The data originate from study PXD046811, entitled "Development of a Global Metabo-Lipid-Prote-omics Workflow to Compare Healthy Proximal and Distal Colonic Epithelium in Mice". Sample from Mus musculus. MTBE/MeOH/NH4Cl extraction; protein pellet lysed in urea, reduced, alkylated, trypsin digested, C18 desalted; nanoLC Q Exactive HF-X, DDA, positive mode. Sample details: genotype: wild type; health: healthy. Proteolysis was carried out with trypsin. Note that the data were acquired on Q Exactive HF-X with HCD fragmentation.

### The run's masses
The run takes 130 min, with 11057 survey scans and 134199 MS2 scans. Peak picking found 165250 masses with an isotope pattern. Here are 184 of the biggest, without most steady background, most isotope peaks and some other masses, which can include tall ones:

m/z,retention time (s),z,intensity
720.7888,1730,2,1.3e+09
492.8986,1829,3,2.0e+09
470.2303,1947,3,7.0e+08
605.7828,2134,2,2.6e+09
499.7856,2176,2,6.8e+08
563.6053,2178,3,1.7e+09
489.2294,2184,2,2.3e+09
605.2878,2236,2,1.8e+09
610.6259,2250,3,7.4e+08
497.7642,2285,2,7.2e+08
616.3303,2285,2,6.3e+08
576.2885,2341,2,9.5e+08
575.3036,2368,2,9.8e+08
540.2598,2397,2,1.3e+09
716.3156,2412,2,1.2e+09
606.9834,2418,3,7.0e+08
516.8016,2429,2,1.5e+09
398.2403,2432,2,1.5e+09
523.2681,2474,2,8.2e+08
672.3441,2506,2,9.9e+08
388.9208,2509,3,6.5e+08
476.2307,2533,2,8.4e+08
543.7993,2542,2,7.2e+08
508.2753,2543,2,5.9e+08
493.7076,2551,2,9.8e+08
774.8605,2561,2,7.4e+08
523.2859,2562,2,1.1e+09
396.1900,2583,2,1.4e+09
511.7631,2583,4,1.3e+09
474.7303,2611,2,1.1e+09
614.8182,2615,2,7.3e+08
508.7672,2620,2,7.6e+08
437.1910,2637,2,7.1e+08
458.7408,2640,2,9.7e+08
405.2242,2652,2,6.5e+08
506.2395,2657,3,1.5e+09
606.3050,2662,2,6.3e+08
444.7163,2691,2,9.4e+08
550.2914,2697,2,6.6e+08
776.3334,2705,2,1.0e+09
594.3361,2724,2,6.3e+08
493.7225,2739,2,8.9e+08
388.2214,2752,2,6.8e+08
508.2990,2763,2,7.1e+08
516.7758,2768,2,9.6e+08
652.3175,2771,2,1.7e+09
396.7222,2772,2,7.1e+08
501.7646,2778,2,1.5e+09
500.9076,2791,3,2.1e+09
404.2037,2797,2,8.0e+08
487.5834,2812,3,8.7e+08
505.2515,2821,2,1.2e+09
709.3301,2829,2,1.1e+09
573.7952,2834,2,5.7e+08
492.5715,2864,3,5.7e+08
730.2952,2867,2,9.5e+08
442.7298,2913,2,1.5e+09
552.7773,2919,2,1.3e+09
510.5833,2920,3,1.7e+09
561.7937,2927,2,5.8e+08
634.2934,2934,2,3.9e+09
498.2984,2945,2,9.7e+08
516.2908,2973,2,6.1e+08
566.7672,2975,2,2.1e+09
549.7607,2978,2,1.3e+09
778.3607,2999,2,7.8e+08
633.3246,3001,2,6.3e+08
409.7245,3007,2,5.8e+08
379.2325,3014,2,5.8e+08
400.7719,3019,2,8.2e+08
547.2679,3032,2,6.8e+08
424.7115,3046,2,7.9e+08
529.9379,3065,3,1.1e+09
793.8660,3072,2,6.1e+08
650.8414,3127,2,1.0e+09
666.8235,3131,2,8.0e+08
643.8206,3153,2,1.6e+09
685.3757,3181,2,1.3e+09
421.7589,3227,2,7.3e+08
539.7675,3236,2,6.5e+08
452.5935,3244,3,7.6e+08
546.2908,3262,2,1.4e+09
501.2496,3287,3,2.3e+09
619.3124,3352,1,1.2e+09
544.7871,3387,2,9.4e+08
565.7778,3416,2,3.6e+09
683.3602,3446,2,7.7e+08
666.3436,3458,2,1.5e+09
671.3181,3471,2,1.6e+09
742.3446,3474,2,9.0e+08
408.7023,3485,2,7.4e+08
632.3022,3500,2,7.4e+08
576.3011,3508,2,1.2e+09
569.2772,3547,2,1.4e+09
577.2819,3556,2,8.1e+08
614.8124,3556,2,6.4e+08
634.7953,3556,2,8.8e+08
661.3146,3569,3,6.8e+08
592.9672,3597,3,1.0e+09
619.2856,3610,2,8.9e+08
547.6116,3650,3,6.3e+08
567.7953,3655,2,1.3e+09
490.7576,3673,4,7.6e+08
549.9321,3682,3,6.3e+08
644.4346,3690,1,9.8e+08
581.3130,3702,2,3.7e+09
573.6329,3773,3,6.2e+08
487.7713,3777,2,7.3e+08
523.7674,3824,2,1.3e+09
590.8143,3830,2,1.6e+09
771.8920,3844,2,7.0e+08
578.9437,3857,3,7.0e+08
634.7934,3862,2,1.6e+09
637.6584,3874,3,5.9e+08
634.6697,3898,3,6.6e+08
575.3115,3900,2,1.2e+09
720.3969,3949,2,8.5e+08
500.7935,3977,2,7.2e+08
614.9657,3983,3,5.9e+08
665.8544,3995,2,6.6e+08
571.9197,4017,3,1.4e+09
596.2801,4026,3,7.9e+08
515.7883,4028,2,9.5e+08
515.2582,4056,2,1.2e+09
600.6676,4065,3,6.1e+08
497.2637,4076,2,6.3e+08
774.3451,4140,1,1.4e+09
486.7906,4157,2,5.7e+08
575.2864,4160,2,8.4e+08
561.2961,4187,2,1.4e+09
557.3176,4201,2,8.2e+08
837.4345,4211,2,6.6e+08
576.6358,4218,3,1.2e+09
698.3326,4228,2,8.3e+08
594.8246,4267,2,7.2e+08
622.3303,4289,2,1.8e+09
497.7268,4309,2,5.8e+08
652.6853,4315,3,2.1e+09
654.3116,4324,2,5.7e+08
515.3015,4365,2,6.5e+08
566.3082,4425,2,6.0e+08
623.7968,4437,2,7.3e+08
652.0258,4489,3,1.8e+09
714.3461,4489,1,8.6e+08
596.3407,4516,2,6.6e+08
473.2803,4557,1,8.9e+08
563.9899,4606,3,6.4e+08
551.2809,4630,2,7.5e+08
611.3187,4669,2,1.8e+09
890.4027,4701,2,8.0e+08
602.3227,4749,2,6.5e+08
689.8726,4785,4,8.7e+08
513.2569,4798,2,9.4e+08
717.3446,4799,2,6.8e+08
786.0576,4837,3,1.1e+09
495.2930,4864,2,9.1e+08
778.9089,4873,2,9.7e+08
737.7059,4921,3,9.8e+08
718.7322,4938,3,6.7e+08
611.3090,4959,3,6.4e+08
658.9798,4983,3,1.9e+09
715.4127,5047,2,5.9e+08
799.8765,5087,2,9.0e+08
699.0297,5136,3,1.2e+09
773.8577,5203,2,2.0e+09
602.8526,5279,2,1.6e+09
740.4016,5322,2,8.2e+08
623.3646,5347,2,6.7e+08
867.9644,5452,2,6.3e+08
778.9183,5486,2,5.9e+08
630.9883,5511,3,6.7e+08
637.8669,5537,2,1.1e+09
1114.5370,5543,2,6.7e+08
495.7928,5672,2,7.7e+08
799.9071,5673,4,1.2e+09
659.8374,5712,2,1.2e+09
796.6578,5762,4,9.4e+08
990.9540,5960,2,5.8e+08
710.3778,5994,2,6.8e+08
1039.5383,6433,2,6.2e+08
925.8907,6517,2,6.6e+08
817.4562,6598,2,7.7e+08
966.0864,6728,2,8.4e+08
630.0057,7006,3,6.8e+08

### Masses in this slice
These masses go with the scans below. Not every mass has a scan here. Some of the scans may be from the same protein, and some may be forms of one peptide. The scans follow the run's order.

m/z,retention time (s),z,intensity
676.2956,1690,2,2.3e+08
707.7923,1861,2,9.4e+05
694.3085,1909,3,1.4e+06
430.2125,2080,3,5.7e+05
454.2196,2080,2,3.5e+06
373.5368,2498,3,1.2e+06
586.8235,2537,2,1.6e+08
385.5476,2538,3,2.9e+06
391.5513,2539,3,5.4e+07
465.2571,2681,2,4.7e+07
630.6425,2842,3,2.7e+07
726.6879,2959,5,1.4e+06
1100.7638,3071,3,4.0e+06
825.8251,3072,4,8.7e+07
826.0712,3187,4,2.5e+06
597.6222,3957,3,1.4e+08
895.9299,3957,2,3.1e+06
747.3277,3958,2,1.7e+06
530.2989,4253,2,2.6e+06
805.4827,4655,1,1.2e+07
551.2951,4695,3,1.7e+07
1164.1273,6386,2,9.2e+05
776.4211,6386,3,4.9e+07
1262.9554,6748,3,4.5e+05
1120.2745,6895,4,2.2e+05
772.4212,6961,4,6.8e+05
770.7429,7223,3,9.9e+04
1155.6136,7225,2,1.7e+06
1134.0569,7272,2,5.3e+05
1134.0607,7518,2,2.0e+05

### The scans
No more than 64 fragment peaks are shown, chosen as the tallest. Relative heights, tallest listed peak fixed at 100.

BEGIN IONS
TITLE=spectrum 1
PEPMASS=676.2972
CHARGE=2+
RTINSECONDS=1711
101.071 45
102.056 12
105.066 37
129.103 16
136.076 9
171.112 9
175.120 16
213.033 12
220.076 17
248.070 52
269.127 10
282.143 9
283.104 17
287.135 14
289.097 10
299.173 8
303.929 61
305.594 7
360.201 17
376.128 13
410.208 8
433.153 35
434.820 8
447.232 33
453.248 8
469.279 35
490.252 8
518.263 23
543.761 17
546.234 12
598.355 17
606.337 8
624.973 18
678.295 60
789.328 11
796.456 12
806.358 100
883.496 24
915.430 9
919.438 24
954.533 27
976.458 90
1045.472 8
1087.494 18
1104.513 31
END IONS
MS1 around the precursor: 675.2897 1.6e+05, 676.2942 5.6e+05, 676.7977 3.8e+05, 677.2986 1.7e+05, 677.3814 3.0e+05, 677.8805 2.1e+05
Sequence: SC[Carbamidomethyl]QGIQC[Carbamidomethyl]ASGQR, firm, 99%
Protein: Mucin-2 (Fcgbp, E9Q9C6)
Labelled peaks: 806.358 [y7+]; 976.458 [y9+]; 678.295 [y6+]; 248.070 [b2+]; 101.071 [Q immonium]; 433.153 [b4+]; 447.232 [y4+]; 1104.513 [y10+]; 919.438 [y8+]; 518.263 [y5+]; 1087.494 [y10-NH3+]; 543.761 [y10-H2O++]; 360.201 [y3+]; 220.076 [a2+]; 175.120 [y1+]; 376.128 [b3+]; 546.234 [b5+]; 789.328 [y7-NH3+]; 289.097 [C[Carbamidomethyl]Q internal]; 171.112 [GI internal]; 299.173 [QGI internal]

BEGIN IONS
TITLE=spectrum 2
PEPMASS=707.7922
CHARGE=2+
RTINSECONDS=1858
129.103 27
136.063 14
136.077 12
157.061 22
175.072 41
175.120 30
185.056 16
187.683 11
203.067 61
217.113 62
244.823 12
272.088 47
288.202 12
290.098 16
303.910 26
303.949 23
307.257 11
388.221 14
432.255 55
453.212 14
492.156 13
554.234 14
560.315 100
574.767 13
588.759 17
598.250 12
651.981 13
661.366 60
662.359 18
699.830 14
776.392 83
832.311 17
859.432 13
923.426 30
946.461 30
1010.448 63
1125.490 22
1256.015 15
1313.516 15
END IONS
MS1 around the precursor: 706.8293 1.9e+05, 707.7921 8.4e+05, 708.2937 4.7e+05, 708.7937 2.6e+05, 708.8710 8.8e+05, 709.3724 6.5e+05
Sequence: DSSDSM[Oxidation]DTGAGSIR, firm, 99%
Protein: ATPase inhibitor, mitochondrial (Atp5if1, O35143)
Labelled peaks: 560.315 [y6+]; 776.392 [y8+]; 1010.448 [y10+]; 203.067 [b2+]; 661.366 [y7+]; 432.255 [y4+]; 272.088 [b3-H2O+]; 175.072 [a2+]; 946.461 [y10-CH4SO+]; 923.426 [y9+]; 175.120 [y1+]; 1125.490 [y11+]; 290.098 [b3+]; 185.056 [b2-H2O+]; 554.234 [y11-H2O++]; 453.212 [y9-H2O++]; 859.432 [y9-CH4SO+]; 492.156 [b5+]; 288.202 [y2+]; 598.250 [y12-NH3++]

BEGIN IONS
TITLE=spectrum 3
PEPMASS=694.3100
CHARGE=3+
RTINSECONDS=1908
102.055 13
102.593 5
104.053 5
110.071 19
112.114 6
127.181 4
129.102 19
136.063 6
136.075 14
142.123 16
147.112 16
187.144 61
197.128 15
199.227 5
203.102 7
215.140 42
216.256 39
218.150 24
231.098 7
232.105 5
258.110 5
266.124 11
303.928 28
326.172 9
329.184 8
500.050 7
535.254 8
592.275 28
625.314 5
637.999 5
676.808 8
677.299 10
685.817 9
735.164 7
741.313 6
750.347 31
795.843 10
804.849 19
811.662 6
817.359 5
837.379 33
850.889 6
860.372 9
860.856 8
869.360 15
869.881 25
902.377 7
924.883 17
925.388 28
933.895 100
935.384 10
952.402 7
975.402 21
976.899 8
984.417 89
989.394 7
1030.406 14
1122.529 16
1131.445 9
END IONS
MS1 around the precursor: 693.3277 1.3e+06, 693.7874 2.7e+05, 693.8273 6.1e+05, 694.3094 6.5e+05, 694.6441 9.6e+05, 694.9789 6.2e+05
Sequence: ITEEQREENDSGTGGMEAK, firm, 99%
Protein: Nesprin-2 (Syne2, Q6ZWQ0)
Labelled peaks: 933.895 [y17++]; 984.417 [y18++]; 187.144 [a2+]; 215.140 [b2+]; 837.379 [y9+]; 750.347 [y8+]; 592.275 [y6+]; 925.388 [y17-NH3++]; 218.150 [y2+]; 975.402 [y18-H2O++]; 129.102 [y1-H2O+]; 804.849 [y15++]; 924.883 [y17-H2O++]; 147.112 [y1+]; 197.128 [b2-H2O+]; 869.360 [y16++]; 102.055 [E immonium]; 795.843 [y15-H2O++]; 935.384 [y10-NH3+]; 860.372 [y16-H2O++]; 326.172 [b3-H2O+]; 535.254 [y5+]; 329.184 [y3-H2O+]; 860.856 [y16-NH3++]; 231.098 [TE internal]; 203.102 [TE-CO internal]; 952.402 [y10+]; 258.110 [EQ internal]; 104.053 [M immonium]

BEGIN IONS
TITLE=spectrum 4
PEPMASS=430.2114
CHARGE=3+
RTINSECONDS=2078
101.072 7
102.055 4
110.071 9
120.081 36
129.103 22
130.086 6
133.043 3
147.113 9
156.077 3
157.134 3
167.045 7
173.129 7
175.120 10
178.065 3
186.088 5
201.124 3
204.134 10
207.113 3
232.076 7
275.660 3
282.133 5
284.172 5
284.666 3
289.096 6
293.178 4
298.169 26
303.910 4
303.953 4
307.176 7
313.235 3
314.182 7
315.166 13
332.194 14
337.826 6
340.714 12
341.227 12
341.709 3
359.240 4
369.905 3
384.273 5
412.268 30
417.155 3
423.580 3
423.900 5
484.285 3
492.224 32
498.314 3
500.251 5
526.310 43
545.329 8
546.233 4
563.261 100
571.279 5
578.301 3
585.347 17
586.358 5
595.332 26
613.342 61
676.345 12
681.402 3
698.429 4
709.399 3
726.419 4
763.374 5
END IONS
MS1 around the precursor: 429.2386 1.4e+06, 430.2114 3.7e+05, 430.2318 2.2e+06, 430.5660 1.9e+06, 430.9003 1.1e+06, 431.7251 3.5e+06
Sequence: FSEDQHPSTLK, good, 90%
Protein: Nesprin-2 (Syne2, Q6ZWQ0)
Labelled peaks: 120.081 [F immonium]; 129.103 [y1-H2O+]; 147.113 [y1+]; 110.071 [H immonium]; 545.329 [y5+]; 101.072 [Q immonium]; 130.086 [y1-NH3+]; 571.279 [y10++]; 102.055 [E immonium]; 207.113 [a2+]

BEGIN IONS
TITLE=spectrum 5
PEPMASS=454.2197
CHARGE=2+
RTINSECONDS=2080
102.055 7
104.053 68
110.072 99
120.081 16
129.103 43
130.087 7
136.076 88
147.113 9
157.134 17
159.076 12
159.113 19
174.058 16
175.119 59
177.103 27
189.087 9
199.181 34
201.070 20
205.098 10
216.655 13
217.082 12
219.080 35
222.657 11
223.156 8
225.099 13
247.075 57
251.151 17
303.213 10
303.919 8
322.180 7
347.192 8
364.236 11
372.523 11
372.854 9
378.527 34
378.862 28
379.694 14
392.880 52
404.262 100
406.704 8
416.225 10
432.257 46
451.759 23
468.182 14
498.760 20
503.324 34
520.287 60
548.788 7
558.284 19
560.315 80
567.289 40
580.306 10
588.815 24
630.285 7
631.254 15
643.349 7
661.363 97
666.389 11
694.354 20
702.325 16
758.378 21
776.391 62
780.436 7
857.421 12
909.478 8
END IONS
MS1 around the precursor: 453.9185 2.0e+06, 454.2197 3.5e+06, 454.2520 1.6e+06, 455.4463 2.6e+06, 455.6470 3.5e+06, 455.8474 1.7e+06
Against scan 2, this peptide measures about 507.14 Da lighter. Shared peaks include scan 2's y1+, y4+, y6+, y7+ and y8+.
Sequence: MDTGAGSIR, firm, 99%
Protein: ATPase inhibitor, mitochondrial (Atp5if1, O35143)
Labelled peaks: 661.363 [y7+]; 560.315 [y6+]; 104.053 [M immonium]; 776.391 [y8+]; 175.119 [y1+]; 247.075 [b2+]; 432.257 [y4+]; 219.080 [a2+]; 758.378 [y8-H2O+]; 379.694 [y8-H2O++]; 643.349 [y7-H2O+]; 322.180 [y7-H2O++]
Looks chimeric with: LLHSENYVTKR [z=3] - 303.213 [y2+]; 364.236 [b3+]; 404.262 [y3+]; 580.306 [b5+]; 666.389 [y5+]; 694.354 [b6+]; 780.436 [y6+]; 857.421 [b7+]; 909.478 [y7+]

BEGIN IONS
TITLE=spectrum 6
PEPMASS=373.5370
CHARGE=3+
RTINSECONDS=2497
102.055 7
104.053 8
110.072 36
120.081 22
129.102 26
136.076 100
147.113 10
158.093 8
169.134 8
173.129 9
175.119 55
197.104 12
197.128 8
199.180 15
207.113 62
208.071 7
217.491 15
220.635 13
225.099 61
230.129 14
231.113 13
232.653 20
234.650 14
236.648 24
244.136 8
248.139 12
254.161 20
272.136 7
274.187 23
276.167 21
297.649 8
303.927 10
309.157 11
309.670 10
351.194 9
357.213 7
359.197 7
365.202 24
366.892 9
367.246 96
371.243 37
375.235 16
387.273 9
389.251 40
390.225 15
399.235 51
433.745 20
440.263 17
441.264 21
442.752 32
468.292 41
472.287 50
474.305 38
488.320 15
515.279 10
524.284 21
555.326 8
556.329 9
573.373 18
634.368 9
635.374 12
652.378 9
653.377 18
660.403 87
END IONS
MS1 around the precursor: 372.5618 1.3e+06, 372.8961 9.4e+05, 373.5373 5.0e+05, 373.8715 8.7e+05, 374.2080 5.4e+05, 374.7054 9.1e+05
Sequence: AYSHSVSLVR, firm, 99%
Protein: Mucin-2 (Fcgbp, E9Q9C6)
Labelled peaks: 136.076 [Y immonium]; 660.403 [y6+]; 207.113 [a2+]; 225.099 [SH internal]; 175.119 [y1+]; 399.235 [y7++]; 474.305 [y4+]; 110.072 [H immonium]; 442.752 [y8++]; 274.187 [y2+]; 524.284 [y9++]; 433.745 [y8-H2O++]; 573.373 [y5+]; 197.104 [SH-CO internal]; 515.279 [y9-H2O++]; 387.273 [y3+]; 158.093 [y1-NH3+]

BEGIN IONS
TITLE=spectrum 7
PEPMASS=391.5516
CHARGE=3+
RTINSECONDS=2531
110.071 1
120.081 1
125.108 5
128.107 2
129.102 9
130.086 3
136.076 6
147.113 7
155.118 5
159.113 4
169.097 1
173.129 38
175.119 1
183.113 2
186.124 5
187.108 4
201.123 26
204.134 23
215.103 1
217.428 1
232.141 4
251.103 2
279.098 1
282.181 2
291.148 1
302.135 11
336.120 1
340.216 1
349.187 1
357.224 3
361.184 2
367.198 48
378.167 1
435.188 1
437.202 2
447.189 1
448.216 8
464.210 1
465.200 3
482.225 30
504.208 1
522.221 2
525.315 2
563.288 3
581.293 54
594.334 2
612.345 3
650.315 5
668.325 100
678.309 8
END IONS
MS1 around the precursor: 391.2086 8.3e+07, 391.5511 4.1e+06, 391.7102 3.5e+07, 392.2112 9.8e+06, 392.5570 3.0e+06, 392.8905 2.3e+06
Sequence: SRLPASLSEGR, good, 90%
Protein: Mucin-2 (Fcgbp, E9Q9C6)
Labelled peaks: 448.216 [y4+]; 232.141 [y2+]; 612.345 [b6+]; 357.224 [b3+]; 594.334 [b6-H2O+]; 361.184 [y3+]; 525.315 [b5+]; 175.119 [y1+]

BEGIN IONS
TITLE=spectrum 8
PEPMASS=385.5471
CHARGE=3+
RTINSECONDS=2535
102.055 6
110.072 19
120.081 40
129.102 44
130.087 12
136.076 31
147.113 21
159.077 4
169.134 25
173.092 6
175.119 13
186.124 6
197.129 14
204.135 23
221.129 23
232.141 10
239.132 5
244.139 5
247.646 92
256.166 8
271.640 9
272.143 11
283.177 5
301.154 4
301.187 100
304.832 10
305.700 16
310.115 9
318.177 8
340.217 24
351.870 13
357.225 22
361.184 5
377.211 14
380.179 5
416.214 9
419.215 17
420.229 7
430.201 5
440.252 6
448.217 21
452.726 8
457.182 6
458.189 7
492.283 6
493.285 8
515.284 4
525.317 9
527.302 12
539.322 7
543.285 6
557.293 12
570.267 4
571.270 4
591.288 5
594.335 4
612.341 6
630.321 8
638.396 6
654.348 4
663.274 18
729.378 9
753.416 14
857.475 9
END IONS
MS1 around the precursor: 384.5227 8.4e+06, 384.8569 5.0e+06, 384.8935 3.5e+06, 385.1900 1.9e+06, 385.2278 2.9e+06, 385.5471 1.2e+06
Sequence: SRLPASLS[Dehydrated]EGR, speculative, 20% / SRLPAS[Dehydrated]LSEGR, speculative, 15%
The doubt is over which residue is modified.
Protein: Mucin-2 (Fcgbp, E9Q9C6), if the peptide is right
Labelled peaks (top candidate): 357.225 [b3+]; 175.119 [y1+]; 272.143 [y5++]; 232.141 [y2+]; 525.317 [b5+]; 630.321 [y6+]; 102.055 [E immonium]; 612.341 [b6+]; 543.285 [y5+]; 430.201 [y4+]; 361.184 [y3+]; 244.139 [b2+]; 594.335 [b6-H2O+]

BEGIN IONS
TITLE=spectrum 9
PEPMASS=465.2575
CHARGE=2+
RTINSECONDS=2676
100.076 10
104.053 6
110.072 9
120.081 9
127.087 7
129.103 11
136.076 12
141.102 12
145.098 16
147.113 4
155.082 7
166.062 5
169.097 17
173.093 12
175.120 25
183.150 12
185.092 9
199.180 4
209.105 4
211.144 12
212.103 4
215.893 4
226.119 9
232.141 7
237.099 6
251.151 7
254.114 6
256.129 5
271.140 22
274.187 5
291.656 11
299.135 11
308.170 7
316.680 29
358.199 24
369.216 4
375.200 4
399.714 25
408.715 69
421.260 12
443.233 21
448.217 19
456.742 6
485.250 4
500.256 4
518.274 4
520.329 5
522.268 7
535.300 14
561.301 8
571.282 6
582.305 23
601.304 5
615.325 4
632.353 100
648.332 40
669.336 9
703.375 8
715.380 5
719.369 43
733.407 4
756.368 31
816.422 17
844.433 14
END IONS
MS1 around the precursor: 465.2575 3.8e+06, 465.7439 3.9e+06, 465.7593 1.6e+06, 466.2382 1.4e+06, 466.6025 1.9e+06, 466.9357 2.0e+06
Against scan 7, the neutral mass is about 243.13 Da lighter. The peaks in common include scan 7's y1+, y2+ and y4+. Shifted by that mass: that scan's b6+ to 369.216 (b4+ here).
Sequence: LPASLSEGR, firm, 99%
Protein: Mucin-2 (Fcgbp, E9Q9C6)
Labelled peaks: 408.715 [y8++]; 719.369 [y7+]; 648.332 [y6+]; 399.714 [y8-H2O++]; 175.120 [y1+]; 448.217 [y4+]; 816.422 [y8+]; 183.150 [a2+]; 211.144 [b2+]; 561.301 [y5+]; 232.141 [y2+]; 456.742 [precursor-NH3++]; 256.129 [PAS internal]; 369.216 [b4+]

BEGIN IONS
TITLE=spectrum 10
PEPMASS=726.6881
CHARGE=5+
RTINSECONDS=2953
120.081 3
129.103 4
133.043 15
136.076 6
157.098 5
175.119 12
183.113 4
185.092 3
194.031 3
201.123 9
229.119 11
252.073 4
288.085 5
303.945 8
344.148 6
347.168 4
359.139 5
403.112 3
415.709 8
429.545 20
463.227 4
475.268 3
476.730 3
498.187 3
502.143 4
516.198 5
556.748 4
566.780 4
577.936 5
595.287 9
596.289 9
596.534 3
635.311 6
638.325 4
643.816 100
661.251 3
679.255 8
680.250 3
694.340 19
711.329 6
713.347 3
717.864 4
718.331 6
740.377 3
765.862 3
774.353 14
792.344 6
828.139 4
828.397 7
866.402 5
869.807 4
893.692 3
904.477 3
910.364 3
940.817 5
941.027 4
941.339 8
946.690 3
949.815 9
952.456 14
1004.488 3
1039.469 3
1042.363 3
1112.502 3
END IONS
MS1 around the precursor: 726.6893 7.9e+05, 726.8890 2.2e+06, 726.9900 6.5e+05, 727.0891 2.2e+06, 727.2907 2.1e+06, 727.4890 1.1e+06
Sequence: LDDGDYLC[Carbamidomethyl]DDGC[Carbamidomethyl]HN[Deamidated]SC[Carbamidomethyl]PSC[Carbamidomethyl]TPGQTQHYKGDR, fair, 80% / LDDGDYLC[Carbamidomethyl]DDGC[Carbamidomethyl]HNSC[Carbamidomethyl]PSC[Carbamidomethyl]TPGQTQHYKGDR as its M+1 isotope, speculative, 10%
The 1 Da shift has two readings: isotope or deamidation.
Protein: Mucin-2 (Fcgbp, E9Q9C6)
Labelled peaks (top candidate): 643.816 [y11++]; 429.545 [y11+++]; 694.340 [y12++]; 133.043 [C(cam) immonium]; 774.353 [y13++]; 175.119 [y1+]; 229.119 [b2+]; 201.123 [a2+]; 949.815 [b16++]; 595.287 [y10++]; 679.255 [b6+]; 635.311 [y11-NH3++]; 136.076 [Y immonium]; 792.344 [b7+]; 344.148 [b3+]; 577.936 [y15+++]; 157.098 [PS-CO internal]; 516.198 [b5+]; 359.139 [C[Carbamidomethyl]TP internal]; 288.085 [DDG internal]; 940.817 [b16-H2O++]; 866.402 [y15++]; 347.168 [y3+]; 869.807 [b15++]; 638.325 [y5+]; 566.780 [y9++]; 463.227 [y12+++]; 403.112 [DDGD internal]; 946.690 [y24+++]; 185.092 [PS internal]; 498.187 [b5-H2O+]; 475.268 [y4+]; 661.251 [b6-H2O+]; 1004.488 [y8+]

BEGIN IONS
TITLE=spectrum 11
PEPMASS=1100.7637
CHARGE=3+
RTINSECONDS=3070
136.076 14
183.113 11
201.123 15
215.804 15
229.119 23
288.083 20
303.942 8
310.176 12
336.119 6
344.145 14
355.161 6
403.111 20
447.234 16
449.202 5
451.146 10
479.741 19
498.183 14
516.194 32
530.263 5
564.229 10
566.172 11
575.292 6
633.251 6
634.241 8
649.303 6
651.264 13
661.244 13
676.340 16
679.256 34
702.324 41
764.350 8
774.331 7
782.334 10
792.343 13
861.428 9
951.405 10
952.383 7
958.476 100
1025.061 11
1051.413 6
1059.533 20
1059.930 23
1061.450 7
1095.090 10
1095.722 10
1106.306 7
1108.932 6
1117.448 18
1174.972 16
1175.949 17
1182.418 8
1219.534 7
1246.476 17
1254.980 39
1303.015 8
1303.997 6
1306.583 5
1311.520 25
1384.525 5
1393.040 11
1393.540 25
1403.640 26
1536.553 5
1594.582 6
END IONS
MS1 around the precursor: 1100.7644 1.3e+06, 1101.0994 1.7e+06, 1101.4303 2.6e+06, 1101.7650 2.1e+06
Sequence: LDDGDYLC[Carbamidomethyl]DDGC[Carbamidomethyl]HNSC[Carbamidomethyl]PSC[Carbamidomethyl]TPGQTQHYK, firm, 99%
Protein: Mucin-2 (Fcgbp, E9Q9C6)
Labelled peaks: 958.476 [y8+]; 702.324 [y12++]; 1254.980 [y21++]; 679.256 [b6+]; 516.194 [b5+]; 1403.640 [y12+]; 1311.520 [y22++]; 1393.540 [y23++ M+1]; 229.119 [b2+]; 1059.930 [y18++]; 403.111 [DDGD internal]; 1059.533 [y9+]; 288.083 [DDG internal]; 479.741 [y8++]; 1117.448 [y19++]; 1246.476 [y21-NH3++]; 447.234 [y3+]; 1174.972 [y20++]; 676.340 [y5+]; 201.123 [a2+]; 344.145 [b3+]; 136.076 [Y immonium]; 498.183 [b5-H2O+]; 792.343 [b7+]; 661.244 [b6-H2O+]; 651.264 [a6+]; 310.176 [y2+]; 1393.040 [y23++]; 1095.090 [precursor-NH3+++]; 782.334 [y13++]; 951.405 [y16++]; 451.146 [DGDY internal]; 861.428 [y7+]; 764.350 [a7+]; 1182.418 [b10+]; 1303.015 [y22-NH3++]; 952.383 [b8+]; 774.331 [b7-H2O+]; 575.292 [y4+]; 336.119 [GDY internal]; 649.303 [PGQTQH internal]; 1051.413 [y18-NH3++]; 1108.932 [y19-NH3++]; 1536.553 [b13+]; 449.202 [GDYL internal]; 1384.525 [y23-NH3++]; 1306.583 [y11+]; 530.263 [y9++]

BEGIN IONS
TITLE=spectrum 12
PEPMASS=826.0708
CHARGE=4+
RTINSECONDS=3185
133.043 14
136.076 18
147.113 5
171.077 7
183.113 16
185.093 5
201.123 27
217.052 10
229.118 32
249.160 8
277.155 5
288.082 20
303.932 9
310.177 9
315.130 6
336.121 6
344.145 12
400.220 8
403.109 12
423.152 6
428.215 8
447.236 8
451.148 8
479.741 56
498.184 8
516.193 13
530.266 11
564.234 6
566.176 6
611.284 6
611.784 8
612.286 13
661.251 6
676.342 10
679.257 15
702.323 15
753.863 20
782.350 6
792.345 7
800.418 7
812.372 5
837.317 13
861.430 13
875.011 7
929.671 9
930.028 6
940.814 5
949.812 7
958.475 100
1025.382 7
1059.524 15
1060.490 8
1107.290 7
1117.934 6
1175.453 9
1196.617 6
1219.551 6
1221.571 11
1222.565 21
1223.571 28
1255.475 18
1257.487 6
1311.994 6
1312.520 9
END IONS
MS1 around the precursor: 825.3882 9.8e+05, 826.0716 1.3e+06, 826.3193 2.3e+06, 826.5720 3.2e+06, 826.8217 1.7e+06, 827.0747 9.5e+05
Relative to scan 11, the neutral mass is about 0.98 Da heavier. The peaks in common include scan 11's y3+, y5+, y7+, y8+, y8++, y9+, y9++ and y12++. Moved by the same mass, divided by the ion's charge: that scan's y19++ to 1117.934, y20++ to 1175.453, y21++ to 1255.475, y22++ to 1311.994.
Sequence: LDDGDYLC[Carbamidomethyl]DDGC[Carbamidomethyl]HN[Deamidated]SC[Carbamidomethyl]PSC[Carbamidomethyl]TPGQTQHYK, good, 90%
Protein: Mucin-2 (Fcgbp, E9Q9C6)
Labelled peaks: 958.475 [y8+]; 479.741 [y8++]; 229.118 [b2+]; 201.123 [a2+]; 288.082 [DDG internal]; 136.076 [Y immonium]; 1255.475 [y21++]; 702.323 [y12++]; 679.257 [b6+]; 1059.524 [y9+]; 133.043 [C(cam) immonium]; 861.430 [y7+]; 837.317 [y21+++]; 516.193 [b5+]; 344.145 [b3+]; 403.109 [DDGD internal]; 530.266 [y9++]; 676.342 [y5+]; 1175.453 [y20++]; 310.177 [y2+]; 451.148 [DGDY internal]; 249.160 [YL-CO internal]; 447.236 [y3+]; 498.184 [b5-H2O+]; 875.011 [y22+++]; 792.345 [b7+]; 949.812 [b16++]; 661.251 [b6-H2O+]; 1219.551 [y10+]; 336.121 [GDY internal]; 1117.934 [y19++]; 1311.994 [y22++]; 147.113 [y1+]; 940.814 [b16-H2O++]; 185.093 [PS internal]; 277.155 [YL internal]

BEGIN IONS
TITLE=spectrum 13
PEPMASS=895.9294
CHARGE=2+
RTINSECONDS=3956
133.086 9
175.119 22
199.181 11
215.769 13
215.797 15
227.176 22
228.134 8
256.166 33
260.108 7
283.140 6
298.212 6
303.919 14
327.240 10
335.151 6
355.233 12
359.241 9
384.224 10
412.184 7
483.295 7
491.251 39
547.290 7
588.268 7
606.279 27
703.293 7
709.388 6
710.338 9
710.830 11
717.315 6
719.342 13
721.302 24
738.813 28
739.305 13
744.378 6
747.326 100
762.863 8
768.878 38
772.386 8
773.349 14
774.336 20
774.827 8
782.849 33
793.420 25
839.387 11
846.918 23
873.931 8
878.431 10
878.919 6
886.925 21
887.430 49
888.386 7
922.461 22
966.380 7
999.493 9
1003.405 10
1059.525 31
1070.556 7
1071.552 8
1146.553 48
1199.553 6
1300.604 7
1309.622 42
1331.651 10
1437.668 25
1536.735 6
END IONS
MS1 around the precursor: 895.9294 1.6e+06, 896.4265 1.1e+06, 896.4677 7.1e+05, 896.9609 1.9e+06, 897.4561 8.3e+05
Sequence: LLAPGQEVFDDDRC[Carbamidomethyl]R, firm, 99%
Protein: Mucin-2 (Fcgbp, E9Q9C6)
Labelled peaks: 747.326 [y12++]; 491.251 [y3+]; 782.849 [y13++]; 738.813 [y12-NH3++]; 606.279 [y4+]; 721.302 [y5+]; 227.176 [b2+]; 175.119 [y1+]; 886.925 [precursor-H2O++]; 774.336 [y13-NH3++]; 199.181 [a2+]; 839.387 [y14++]; 1071.552 [b10+ M+1]; 966.380 [y7-NH3+]; 412.184 [PGQE internal]; 1300.604 [b12+]; 703.293 [y5-H2O+]; 588.268 [y4-H2O+]; 1070.556 [b10+]; 709.388 [b7+]; 335.151 [y2+]; 283.140 [PGQ internal]; 298.212 [b3+]
Looks chimeric with: VGVVQYSHEGTFEAIR [z=2] - 256.166 [b3+]; 355.233 [b4+]; 359.241 [y3+]; 483.295 [b5+]; 793.420 [y7+]; 922.461 [y8+]; 999.493 [b9+]; 1059.525 [y9+]; 1146.553 [y10+]; 1309.622 [y11+]; 1437.668 [y12+]; 1536.735 [y13+]

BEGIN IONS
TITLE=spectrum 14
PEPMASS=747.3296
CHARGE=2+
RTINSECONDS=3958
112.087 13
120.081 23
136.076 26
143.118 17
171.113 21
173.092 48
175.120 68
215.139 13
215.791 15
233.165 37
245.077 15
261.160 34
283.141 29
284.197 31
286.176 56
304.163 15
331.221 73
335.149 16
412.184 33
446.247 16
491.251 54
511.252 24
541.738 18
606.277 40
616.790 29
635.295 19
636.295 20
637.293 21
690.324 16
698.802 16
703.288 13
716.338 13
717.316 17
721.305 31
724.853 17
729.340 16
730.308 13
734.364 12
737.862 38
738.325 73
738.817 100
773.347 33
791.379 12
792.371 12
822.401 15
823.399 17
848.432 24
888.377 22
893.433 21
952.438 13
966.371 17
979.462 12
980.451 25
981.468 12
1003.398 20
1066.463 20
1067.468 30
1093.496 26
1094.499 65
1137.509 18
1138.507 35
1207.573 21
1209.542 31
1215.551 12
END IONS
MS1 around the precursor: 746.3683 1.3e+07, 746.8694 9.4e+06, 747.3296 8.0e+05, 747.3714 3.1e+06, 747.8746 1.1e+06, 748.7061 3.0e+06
Compared with scan 13, this peptide measures about 297.20 Da lighter. The two peak together, so the shorter may have broken off the longer in the ion source. The peaks in common include scan 13's y1+, y2+, y3+, y4+ and y5+. Moved by the same mass: that scan's b7+ to 412.184 (b4+ here), b10+ to 773.347 (b7+ here), b12+ to 1003.398 (b9+ here).
Sequence: PGQEVFDDDRC[Carbamidomethyl]R, firm, 99%
Protein: Mucin-2 (Fcgbp, E9Q9C6)
Labelled peaks: 738.817 [precursor-NH3++]; 738.325 [precursor-H2O++]; 175.120 [y1+]; 491.251 [y3+]; 606.277 [y4+]; 412.184 [b4+]; 773.347 [b7+]; 721.305 [y5+]; 283.141 [b3+]; 511.252 [b5+]; 120.081 [F immonium]; 888.377 [b8+]; 1003.398 [b9+]; 541.738 [y8++]; 966.371 [y7-NH3+]; 335.149 [y2+]; 698.802 [y11++]; 703.288 [y5-H2O+]; 112.087 [R-NH3 immonium]

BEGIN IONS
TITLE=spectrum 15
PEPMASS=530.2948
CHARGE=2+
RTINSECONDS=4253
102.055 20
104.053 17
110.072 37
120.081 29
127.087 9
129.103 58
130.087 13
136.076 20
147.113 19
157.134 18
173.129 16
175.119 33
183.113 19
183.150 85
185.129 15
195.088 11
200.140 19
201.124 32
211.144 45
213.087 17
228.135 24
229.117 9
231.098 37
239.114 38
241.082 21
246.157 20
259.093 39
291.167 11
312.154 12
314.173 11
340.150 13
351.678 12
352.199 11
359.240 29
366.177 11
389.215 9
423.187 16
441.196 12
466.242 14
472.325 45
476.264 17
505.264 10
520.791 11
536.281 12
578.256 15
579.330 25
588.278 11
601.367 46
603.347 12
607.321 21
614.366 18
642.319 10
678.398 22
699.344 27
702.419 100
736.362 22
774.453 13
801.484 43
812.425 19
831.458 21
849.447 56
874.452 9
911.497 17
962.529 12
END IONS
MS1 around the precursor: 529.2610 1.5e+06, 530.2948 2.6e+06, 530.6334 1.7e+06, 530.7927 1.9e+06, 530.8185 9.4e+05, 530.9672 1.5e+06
Sequence: Q[Ammonia-loss]LDTFLIAR, fair, 70%
Protein: Nesprin-2 (Syne2, Q6ZWQ0), if the peptide is right
Labelled peaks: 472.325 [y4+]; 175.119 [y1+]; 120.081 [F immonium]; 359.240 [y3+]; 246.157 [y2+]; 423.187 [b4-H2O+]; 340.150 [b3+]; 441.196 [b4+]; 312.154 [a3+]

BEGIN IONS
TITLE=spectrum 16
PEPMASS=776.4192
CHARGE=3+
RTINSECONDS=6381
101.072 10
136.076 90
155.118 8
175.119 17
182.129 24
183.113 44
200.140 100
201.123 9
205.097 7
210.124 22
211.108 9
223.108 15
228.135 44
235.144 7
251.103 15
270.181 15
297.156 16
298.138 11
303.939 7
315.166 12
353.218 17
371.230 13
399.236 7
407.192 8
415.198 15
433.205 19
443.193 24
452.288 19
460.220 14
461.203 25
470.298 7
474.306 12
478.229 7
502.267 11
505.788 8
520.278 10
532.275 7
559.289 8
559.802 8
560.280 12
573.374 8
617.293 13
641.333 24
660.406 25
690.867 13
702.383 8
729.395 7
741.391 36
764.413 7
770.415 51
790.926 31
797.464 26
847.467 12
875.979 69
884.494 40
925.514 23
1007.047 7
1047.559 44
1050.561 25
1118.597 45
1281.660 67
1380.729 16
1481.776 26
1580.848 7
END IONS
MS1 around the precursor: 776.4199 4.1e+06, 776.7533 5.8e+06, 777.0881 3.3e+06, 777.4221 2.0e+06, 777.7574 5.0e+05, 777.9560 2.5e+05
Relative to scan 6, the neutral mass is about 1208.65 Da heavier. Recurring here: scan 6's y1+, y4+, y5+, y6+ and y7++.
Sequence: QVSYVGLVTVYAYSHSVSLVR, firm, 99%
Protein: Mucin-2 (Fcgbp, E9Q9C6)
Labelled peaks: 200.140 [a2+]; 136.076 [Y immonium]; 875.979 [y16++]; 1281.660 [y11+]; 770.415 [precursor-H2O+++]; 1118.597 [y10+]; 183.113 [VT-H2O internal]; 1047.559 [y9+]; 228.135 [b2+]; 884.494 [y8+]; 741.391 [y13++]; 790.926 [y14++]; 797.464 [y7+]; 1481.776 [y13+]; 461.203 [b4-NH3+]; 660.406 [y6+]; 1050.561 [y19++]; 641.333 [y11++]; 925.514 [y17++]; 210.124 [b2-H2O+]; 175.119 [y1+]; 1380.729 [y12+]; 297.156 [b3-H2O+]; 223.108 [SY-CO internal]; 270.181 [VGL internal]; 251.103 [SY internal]; 460.220 [b4-H2O+]; 371.230 [GLVT internal]; 690.867 [y12++]; 617.293 [b6-NH3+]; 474.306 [y4+]; 315.166 [b3+]; 847.467 [y15++]; 298.138 [b3-NH3+]; 101.072 [a1+]; 211.108 [b2-NH3+]; 201.123 [VT internal]; 407.192 [SYVG internal]; 573.374 [y5+]; 559.289 [b5-H2O+]; 559.802 [y10++]; 1007.047 [y18++]; 729.395 [b7-H2O+]; 399.236 [y7++]; 1580.848 [y14+]; 478.229 [b4+]

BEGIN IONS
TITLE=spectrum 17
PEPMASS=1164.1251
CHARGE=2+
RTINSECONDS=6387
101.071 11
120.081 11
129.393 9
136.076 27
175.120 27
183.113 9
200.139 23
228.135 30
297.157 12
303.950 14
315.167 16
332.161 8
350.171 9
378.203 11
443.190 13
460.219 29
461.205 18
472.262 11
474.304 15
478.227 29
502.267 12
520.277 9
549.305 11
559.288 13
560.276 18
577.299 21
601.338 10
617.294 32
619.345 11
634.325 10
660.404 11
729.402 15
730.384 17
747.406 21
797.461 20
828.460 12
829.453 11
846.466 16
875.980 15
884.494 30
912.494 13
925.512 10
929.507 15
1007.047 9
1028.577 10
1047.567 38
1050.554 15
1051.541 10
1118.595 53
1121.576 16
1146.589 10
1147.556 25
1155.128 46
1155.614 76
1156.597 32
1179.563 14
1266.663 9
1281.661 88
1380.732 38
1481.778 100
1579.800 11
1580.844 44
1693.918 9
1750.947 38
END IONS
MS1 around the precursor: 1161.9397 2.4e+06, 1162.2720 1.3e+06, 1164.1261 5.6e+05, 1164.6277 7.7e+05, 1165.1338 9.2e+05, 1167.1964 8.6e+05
Same neutral mass as scan 16, at another charge and at about the same time. Shared peaks include scan 16's y11+, y12+, y13+, y14+, y16++, y17++, y18++ and y19++.
Sequence: QVSYVGLVTVYAYSHSVSLVR, firm, 99%
Protein: Mucin-2 (Fcgbp, E9Q9C6)
Labelled peaks: 1481.778 [y13+]; 1281.661 [y11+]; 1155.614 [precursor-NH3++]; 1118.595 [y10+]; 1155.128 [precursor-H2O++]; 1580.844 [y14+]; 1380.732 [y12+]; 1047.567 [y9+]; 1750.947 [y16+]; 617.294 [b6-NH3+]; 228.135 [b2+]; 884.494 [y8+]; 460.219 [b4-H2O+]; 478.227 [b4+]; 136.076 [Y immonium]; 175.120 [y1+]; 200.139 [a2+]; 747.406 [b7+]; 577.299 [b5+]; 797.461 [y7+]; 560.276 [b5-NH3+]; 461.205 [b4-NH3+]; 730.384 [b7-NH3+]; 846.466 [b8+]; 315.167 [b3+]; 929.507 [b9-H2O+]; 729.402 [b7-H2O+]; 474.304 [y4+]; 875.980 [y16++]; 1050.554 [y19++]; 559.288 [b5-H2O+]; 297.157 [b3-H2O+]; 828.460 [b8-H2O+]; 660.404 [y6+]; 101.071 [a1+]; 549.305 [a5+]; 829.453 [b8-NH3+]; 634.325 [b6+]; 925.512 [y17++]; 1028.577 [b10-H2O+]; 1007.047 [y18++]; 350.171 [VSY internal]; 1693.918 [y15+]; 332.161 [VSY-H2O internal]

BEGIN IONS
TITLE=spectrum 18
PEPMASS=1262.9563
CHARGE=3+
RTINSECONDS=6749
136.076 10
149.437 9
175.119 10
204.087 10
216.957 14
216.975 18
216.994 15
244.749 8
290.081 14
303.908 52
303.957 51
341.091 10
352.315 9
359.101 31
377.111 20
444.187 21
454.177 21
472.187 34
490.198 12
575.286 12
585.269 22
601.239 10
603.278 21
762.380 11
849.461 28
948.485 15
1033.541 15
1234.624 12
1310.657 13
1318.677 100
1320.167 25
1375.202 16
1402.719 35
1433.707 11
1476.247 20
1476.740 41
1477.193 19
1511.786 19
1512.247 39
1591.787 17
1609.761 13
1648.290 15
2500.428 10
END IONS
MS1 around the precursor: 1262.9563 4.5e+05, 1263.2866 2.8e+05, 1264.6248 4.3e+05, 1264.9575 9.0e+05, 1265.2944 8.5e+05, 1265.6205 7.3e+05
Sequence: EC[Carbamidomethyl]SLLC[Carbamidomethyl]ASDLPLC[Carbamidomethyl]TVAVQDLHPVEIDGVYQNLR as its M+2 isotope, good, 90%
Protein: Nesprin-2 (Syne2, Q6ZWQ0)
Labelled peaks: 1318.677 [y23++]; 1476.740 [y26++ M+1]; 1402.719 [y12+]; 472.187 [b4-H2O+]; 359.101 [b3-H2O+]; 849.461 [y7+]; 585.269 [b5-H2O+]; 603.278 [b5+]; 377.111 [b3+]; 1476.247 [y26++]; 1511.786 [y27++]; 1591.787 [y28++]; 1375.202 [y24++]; 1033.541 [y18++]; 948.485 [y16++]; 290.081 [b2+]; 575.286 [a5+]; 490.198 [b4+]; 136.076 [Y immonium]; 175.119 [y1+]

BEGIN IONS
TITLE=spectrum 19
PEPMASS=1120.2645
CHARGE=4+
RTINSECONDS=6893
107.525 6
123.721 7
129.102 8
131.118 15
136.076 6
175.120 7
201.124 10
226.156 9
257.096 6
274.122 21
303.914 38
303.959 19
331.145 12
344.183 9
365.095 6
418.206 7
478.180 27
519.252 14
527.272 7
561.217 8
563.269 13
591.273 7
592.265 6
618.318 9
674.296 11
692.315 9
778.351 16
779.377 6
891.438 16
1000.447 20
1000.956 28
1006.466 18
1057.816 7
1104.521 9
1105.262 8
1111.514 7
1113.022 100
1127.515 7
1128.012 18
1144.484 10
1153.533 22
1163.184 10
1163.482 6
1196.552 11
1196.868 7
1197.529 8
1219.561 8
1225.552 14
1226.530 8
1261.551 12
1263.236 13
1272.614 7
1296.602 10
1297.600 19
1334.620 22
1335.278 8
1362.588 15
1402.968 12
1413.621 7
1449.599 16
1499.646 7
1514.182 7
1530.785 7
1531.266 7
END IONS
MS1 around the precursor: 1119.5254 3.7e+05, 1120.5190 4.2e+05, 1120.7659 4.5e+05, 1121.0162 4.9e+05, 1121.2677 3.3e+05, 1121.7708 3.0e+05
Sequence: LC[Carbamidomethyl]GM[Oxidation]LTLSTGPFSAC[Carbamidomethyl]HEFLDPKPFLDDC[Carbamidomethyl]VFDLC[Carbamidomethyl]VTGGER, good, 90%
Protein: Mucin-2 (Fcgbp, E9Q9C6)
Labelled peaks: 1113.022 [y19++]; 1000.956 [y17++ M+1]; 478.180 [b4+]; 1153.533 [y10+]; 274.122 [b2+]; 1000.447 [y17++]; 1006.466 [y9+]; 1128.012 [b20++ M+1]; 778.351 [y7+]; 891.438 [y8+]; 519.252 [y5+]; 563.269 [a5+]; 331.145 [b3+]; 674.296 [b6-H2O+]; 1196.552 [b31+++]; 1296.602 [y34+++]; 201.124 [LS internal]; 226.156 [PK internal]; 1104.521 [y19-NH3++]; 618.318 [y6+]; 692.315 [b6+]; 175.120 [y1+]; 591.273 [b5+]; 1127.515 [b20++]; 418.206 [y4+]; 365.095 [C[Carbamidomethyl]GM[Oxidation] internal]

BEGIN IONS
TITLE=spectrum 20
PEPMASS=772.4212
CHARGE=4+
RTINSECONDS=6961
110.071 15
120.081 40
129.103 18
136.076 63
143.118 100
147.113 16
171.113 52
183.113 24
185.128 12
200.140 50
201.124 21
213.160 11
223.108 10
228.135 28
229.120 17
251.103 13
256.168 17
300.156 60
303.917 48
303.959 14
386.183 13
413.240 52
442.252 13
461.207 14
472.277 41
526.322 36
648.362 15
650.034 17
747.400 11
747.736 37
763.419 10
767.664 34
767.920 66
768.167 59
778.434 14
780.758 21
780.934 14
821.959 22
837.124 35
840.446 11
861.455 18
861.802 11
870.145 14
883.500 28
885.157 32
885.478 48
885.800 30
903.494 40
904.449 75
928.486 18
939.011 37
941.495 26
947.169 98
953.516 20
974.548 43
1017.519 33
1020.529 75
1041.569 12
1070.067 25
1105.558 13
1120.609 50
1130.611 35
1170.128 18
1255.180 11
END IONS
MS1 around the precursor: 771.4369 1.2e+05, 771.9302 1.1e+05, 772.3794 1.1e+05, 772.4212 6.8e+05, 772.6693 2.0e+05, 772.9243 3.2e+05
Sequence: QVSYVGLVTVYAYSHSVSLVRGEIGFVR as its M+1 isotope, good, 90%
Protein: Mucin-2 (Fcgbp, E9Q9C6)
Labelled peaks: 1020.529 [y18++]; 767.920 [precursor-NH3++++]; 136.076 [Y immonium]; 300.156 [GEI internal]; 768.167 [precursor-NH3++++ M+1]; 200.140 [a2+]; 1120.609 [y20++]; 120.081 [F immonium]; 903.494 [y16++]; 939.011 [y17++]; 837.124 [y23+++]; 767.664 [precursor-H2O++++]; 228.135 [b2+]; 1070.067 [y19++]; 821.959 [y15++]; 953.516 [y26+++]; 1170.128 [y21++]; 110.071 [H immonium]; 870.145 [b24+++]; 778.434 [y14++]; 461.207 [b4-NH3+]; 747.400 [b7+]; 1255.180 [y23++]

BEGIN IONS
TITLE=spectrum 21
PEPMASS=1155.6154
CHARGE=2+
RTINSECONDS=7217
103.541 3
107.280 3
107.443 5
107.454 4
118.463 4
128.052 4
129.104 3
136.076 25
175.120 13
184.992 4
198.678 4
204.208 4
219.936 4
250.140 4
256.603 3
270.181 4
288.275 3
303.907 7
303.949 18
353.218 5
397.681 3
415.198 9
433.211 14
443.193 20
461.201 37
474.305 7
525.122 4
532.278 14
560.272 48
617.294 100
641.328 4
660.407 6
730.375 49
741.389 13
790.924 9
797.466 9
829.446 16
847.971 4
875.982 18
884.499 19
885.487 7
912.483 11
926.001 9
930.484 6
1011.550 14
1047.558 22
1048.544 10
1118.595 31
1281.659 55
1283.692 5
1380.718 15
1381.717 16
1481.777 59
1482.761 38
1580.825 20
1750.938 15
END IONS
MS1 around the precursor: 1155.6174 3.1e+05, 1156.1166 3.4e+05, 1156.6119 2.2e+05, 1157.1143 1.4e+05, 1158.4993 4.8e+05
Relative to scan 17, the neutral mass is about 17.02 Da lighter. The peaks in common include scan 17's y9+, y10+, y11+, y12+, y13+, y14+, y16+ and y16++. Shifted by that mass: that scan's b4+ to 461.201, b5+ to 560.272, b6+ to 617.294, b7+ to 730.375, b8+ to 829.446.
Sequence: [Gln->pyro-Glu]-QVSYVGLVTVYAYSHSVSLVR, firm, 99%
Protein: Mucin-2 (Fcgbp, E9Q9C6)
Labelled peaks: 617.294 [b6+]; 1481.777 [y13+]; 1281.659 [y11+]; 730.375 [b7+]; 560.272 [b5+]; 461.201 [b4+]; 1118.595 [y10+]; 136.076 [Y immonium]; 1047.558 [y9+]; 1580.825 [y14+]; 443.193 [b4-H2O+]; 884.499 [y8+]; 875.982 [y16++]; 1381.717 [y12+ M+1]; 829.446 [b8+]; 1750.938 [y16+]; 1380.718 [y12+]; 532.278 [a5+]; 1011.550 [b10-H2O+]; 433.211 [a4+]; 741.389 [y13++]; 175.120 [y1+]; 912.483 [b9-H2O+]; 797.466 [y7+]; 790.924 [y14++]; 474.305 [y4+]; 930.484 [b9+]; 660.407 [y6+]; 641.328 [y11++]; 270.181 [VGL internal]

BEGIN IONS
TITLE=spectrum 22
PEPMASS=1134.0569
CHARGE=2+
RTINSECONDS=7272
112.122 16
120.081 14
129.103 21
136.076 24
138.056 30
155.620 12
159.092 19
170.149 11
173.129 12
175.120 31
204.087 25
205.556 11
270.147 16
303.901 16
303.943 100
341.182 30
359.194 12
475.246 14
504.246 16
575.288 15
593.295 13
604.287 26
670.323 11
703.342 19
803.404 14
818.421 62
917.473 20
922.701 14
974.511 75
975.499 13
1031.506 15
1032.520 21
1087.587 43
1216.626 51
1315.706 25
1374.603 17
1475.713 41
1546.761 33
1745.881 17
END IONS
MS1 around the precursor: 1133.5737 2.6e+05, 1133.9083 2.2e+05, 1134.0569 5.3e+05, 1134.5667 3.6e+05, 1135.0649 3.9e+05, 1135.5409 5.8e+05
Sequence: SLSAYAQAC[Carbamidomethyl]VELGVTLENWR, firm, 99%
Protein: Mucin-2 (Fcgbp, E9Q9C6)
Labelled peaks: 974.511 [y8+]; 818.421 [y6+]; 1216.626 [y10+]; 1087.587 [y9+]; 1475.713 [y12+]; 1546.761 [y13+]; 175.120 [y1+]; 341.182 [b4-H2O+]; 604.287 [y4+]; 1315.706 [y11+]; 136.076 [Y immonium]; 917.473 [y7+]; 159.092 [W immonium]; 703.342 [b7-H2O+]; 1745.881 [y15+]; 504.246 [b5-H2O+]; 270.147 [b3-H2O+]; 575.288 [b6-H2O+]; 475.246 [y3+]; 593.295 [b6+]; 173.129 [a2+]; 359.194 [b4+]

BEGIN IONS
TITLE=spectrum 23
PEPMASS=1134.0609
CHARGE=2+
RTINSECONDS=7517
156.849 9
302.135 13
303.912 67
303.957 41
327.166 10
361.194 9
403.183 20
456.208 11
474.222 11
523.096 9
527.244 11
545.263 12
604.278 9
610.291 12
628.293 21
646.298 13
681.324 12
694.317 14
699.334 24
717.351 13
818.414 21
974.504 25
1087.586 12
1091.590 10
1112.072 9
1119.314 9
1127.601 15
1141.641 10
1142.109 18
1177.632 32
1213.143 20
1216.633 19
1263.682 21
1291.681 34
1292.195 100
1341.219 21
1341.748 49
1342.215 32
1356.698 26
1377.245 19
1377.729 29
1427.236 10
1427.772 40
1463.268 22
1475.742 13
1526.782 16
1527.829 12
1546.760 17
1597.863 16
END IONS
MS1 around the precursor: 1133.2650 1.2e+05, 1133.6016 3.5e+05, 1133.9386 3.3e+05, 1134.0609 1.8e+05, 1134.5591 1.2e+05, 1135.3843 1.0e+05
Same precursor as scan 22, but 4 min later. Shared peaks include that scan's y4+, y6+, y8+, y9+, y10+, y12+ and y13+.
Sequence: SLSAYAQAC[Carbamidomethyl]VELGVTLENWR, good, 90%
Protein: Mucin-2 (Fcgbp, E9Q9C6)
Labelled peaks: 974.504 [y8+]; 818.414 [y6+]; 1216.633 [y10+]; 1546.760 [y13+]; 1475.742 [y12+]; 1087.586 [y9+]; 604.278 [y4+]; 361.194 [y2+]

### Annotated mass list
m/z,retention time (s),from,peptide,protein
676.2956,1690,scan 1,SC[Carbamidomethyl]QGIQC[Carbamidomethyl]ASGQR,Fcgbp
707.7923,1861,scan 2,DSSDSM[Oxidation]DTGAGSIR,Atp5if1
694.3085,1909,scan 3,ITEEQREENDSGTGGMEAK,Syne2
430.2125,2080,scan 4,FSEDQHPSTLK,Syne2
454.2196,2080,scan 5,MDTGAGSIR,Atp5if1
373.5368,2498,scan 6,AYSHSVSLVR,Fcgbp
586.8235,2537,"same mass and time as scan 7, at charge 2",SRLPASLSEGR,Fcgbp
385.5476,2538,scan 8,SRLPASLS[Dehydrated]EGR (only a guess),"Fcgbp, if the peptide is right"
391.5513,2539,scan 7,SRLPASLSEGR,Fcgbp
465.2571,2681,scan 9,LPASLSEGR,Fcgbp
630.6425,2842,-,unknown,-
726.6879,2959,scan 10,LDDGDYLC[Carbamidomethyl]DDGC[Carbamidomethyl]HN[Deamidated]SC[Carbamidomethyl]PSC[Carbamidomethyl]TPGQTQHYKGDR (uncertain),Fcgbp
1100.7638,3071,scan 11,LDDGDYLC[Carbamidomethyl]DDGC[Carbamidomethyl]HNSC[Carbamidomethyl]PSC[Carbamidomethyl]TPGQTQHYK,Fcgbp
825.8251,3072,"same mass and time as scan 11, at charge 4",LDDGDYLC[Carbamidomethyl]DDGC[Carbamidomethyl]HNSC[Carbamidomethyl]PSC[Carbamidomethyl]TPGQTQHYK,Fcgbp
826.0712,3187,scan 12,LDDGDYLC[Carbamidomethyl]DDGC[Carbamidomethyl]HN[Deamidated]SC[Carbamidomethyl]PSC[Carbamidomethyl]TPGQTQHYK,Fcgbp
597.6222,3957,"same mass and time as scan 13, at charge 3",LLAPGQEVFDDDRC[Carbamidomethyl]R,Fcgbp
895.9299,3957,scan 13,LLAPGQEVFDDDRC[Carbamidomethyl]R,Fcgbp
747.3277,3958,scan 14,PGQEVFDDDRC[Carbamidomethyl]R,Fcgbp
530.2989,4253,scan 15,Q[Ammonia-loss]LDTFLIAR (uncertain),"Syne2, if the peptide is right"
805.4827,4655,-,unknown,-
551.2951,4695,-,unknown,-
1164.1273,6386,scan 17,QVSYVGLVTVYAYSHSVSLVR,Fcgbp
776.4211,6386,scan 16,QVSYVGLVTVYAYSHSVSLVR,Fcgbp
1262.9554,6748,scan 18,EC[Carbamidomethyl]SLLC[Carbamidomethyl]ASDLPLC[Carbamidomethyl]TVAVQDLHPVEIDGVYQNLR as its M+2 isotope,Syne2
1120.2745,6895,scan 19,LC[Carbamidomethyl]GM[Oxidation]LTLSTGPFSAC[Carbamidomethyl]HEFLDPKPFLDDC[Carbamidomethyl]VFDLC[Carbamidomethyl]VTGGER,Fcgbp
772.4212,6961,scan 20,QVSYVGLVTVYAYSHSVSLVRGEIGFVR as its M+1 isotope,Fcgbp
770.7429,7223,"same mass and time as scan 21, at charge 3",[Gln->pyro-Glu]-QVSYVGLVTVYAYSHSVSLVR,Fcgbp
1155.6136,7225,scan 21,[Gln->pyro-Glu]-QVSYVGLVTVYAYSHSVSLVR,Fcgbp
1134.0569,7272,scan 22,SLSAYAQAC[Carbamidomethyl]VELGVTLENWR,Fcgbp
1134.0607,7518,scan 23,SLSAYAQAC[Carbamidomethyl]VELGVTLENWR,Fcgbp

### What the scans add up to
- Scans 1, 6, 7, 9, 10, 11, 12, 13, 14, 16, 17, 19, 20, 21, 22 and 23: 12 peptides of Mucin-2 (Fcgbp, E9Q9C6). These scans cover residues 27-38, 108-135, 141-151, 226-295, 301-320 and 391-405 of its 2583 residues. Scan 8 may belong here too.
- Scans 2 and 5: 2 peptides of ATPase inhibitor, mitochondrial (Atp5if1, O35143). These scans cover residues 28-41 of its 106 residues.
- Scans 3, 4 and 18: 3 peptides of Nesprin-2 (Syne2, Q6ZWQ0). These scans cover residues 1229-1261, 3202-3220 and 4326-4336 of its 6874 residues. Scan 15 may belong here too.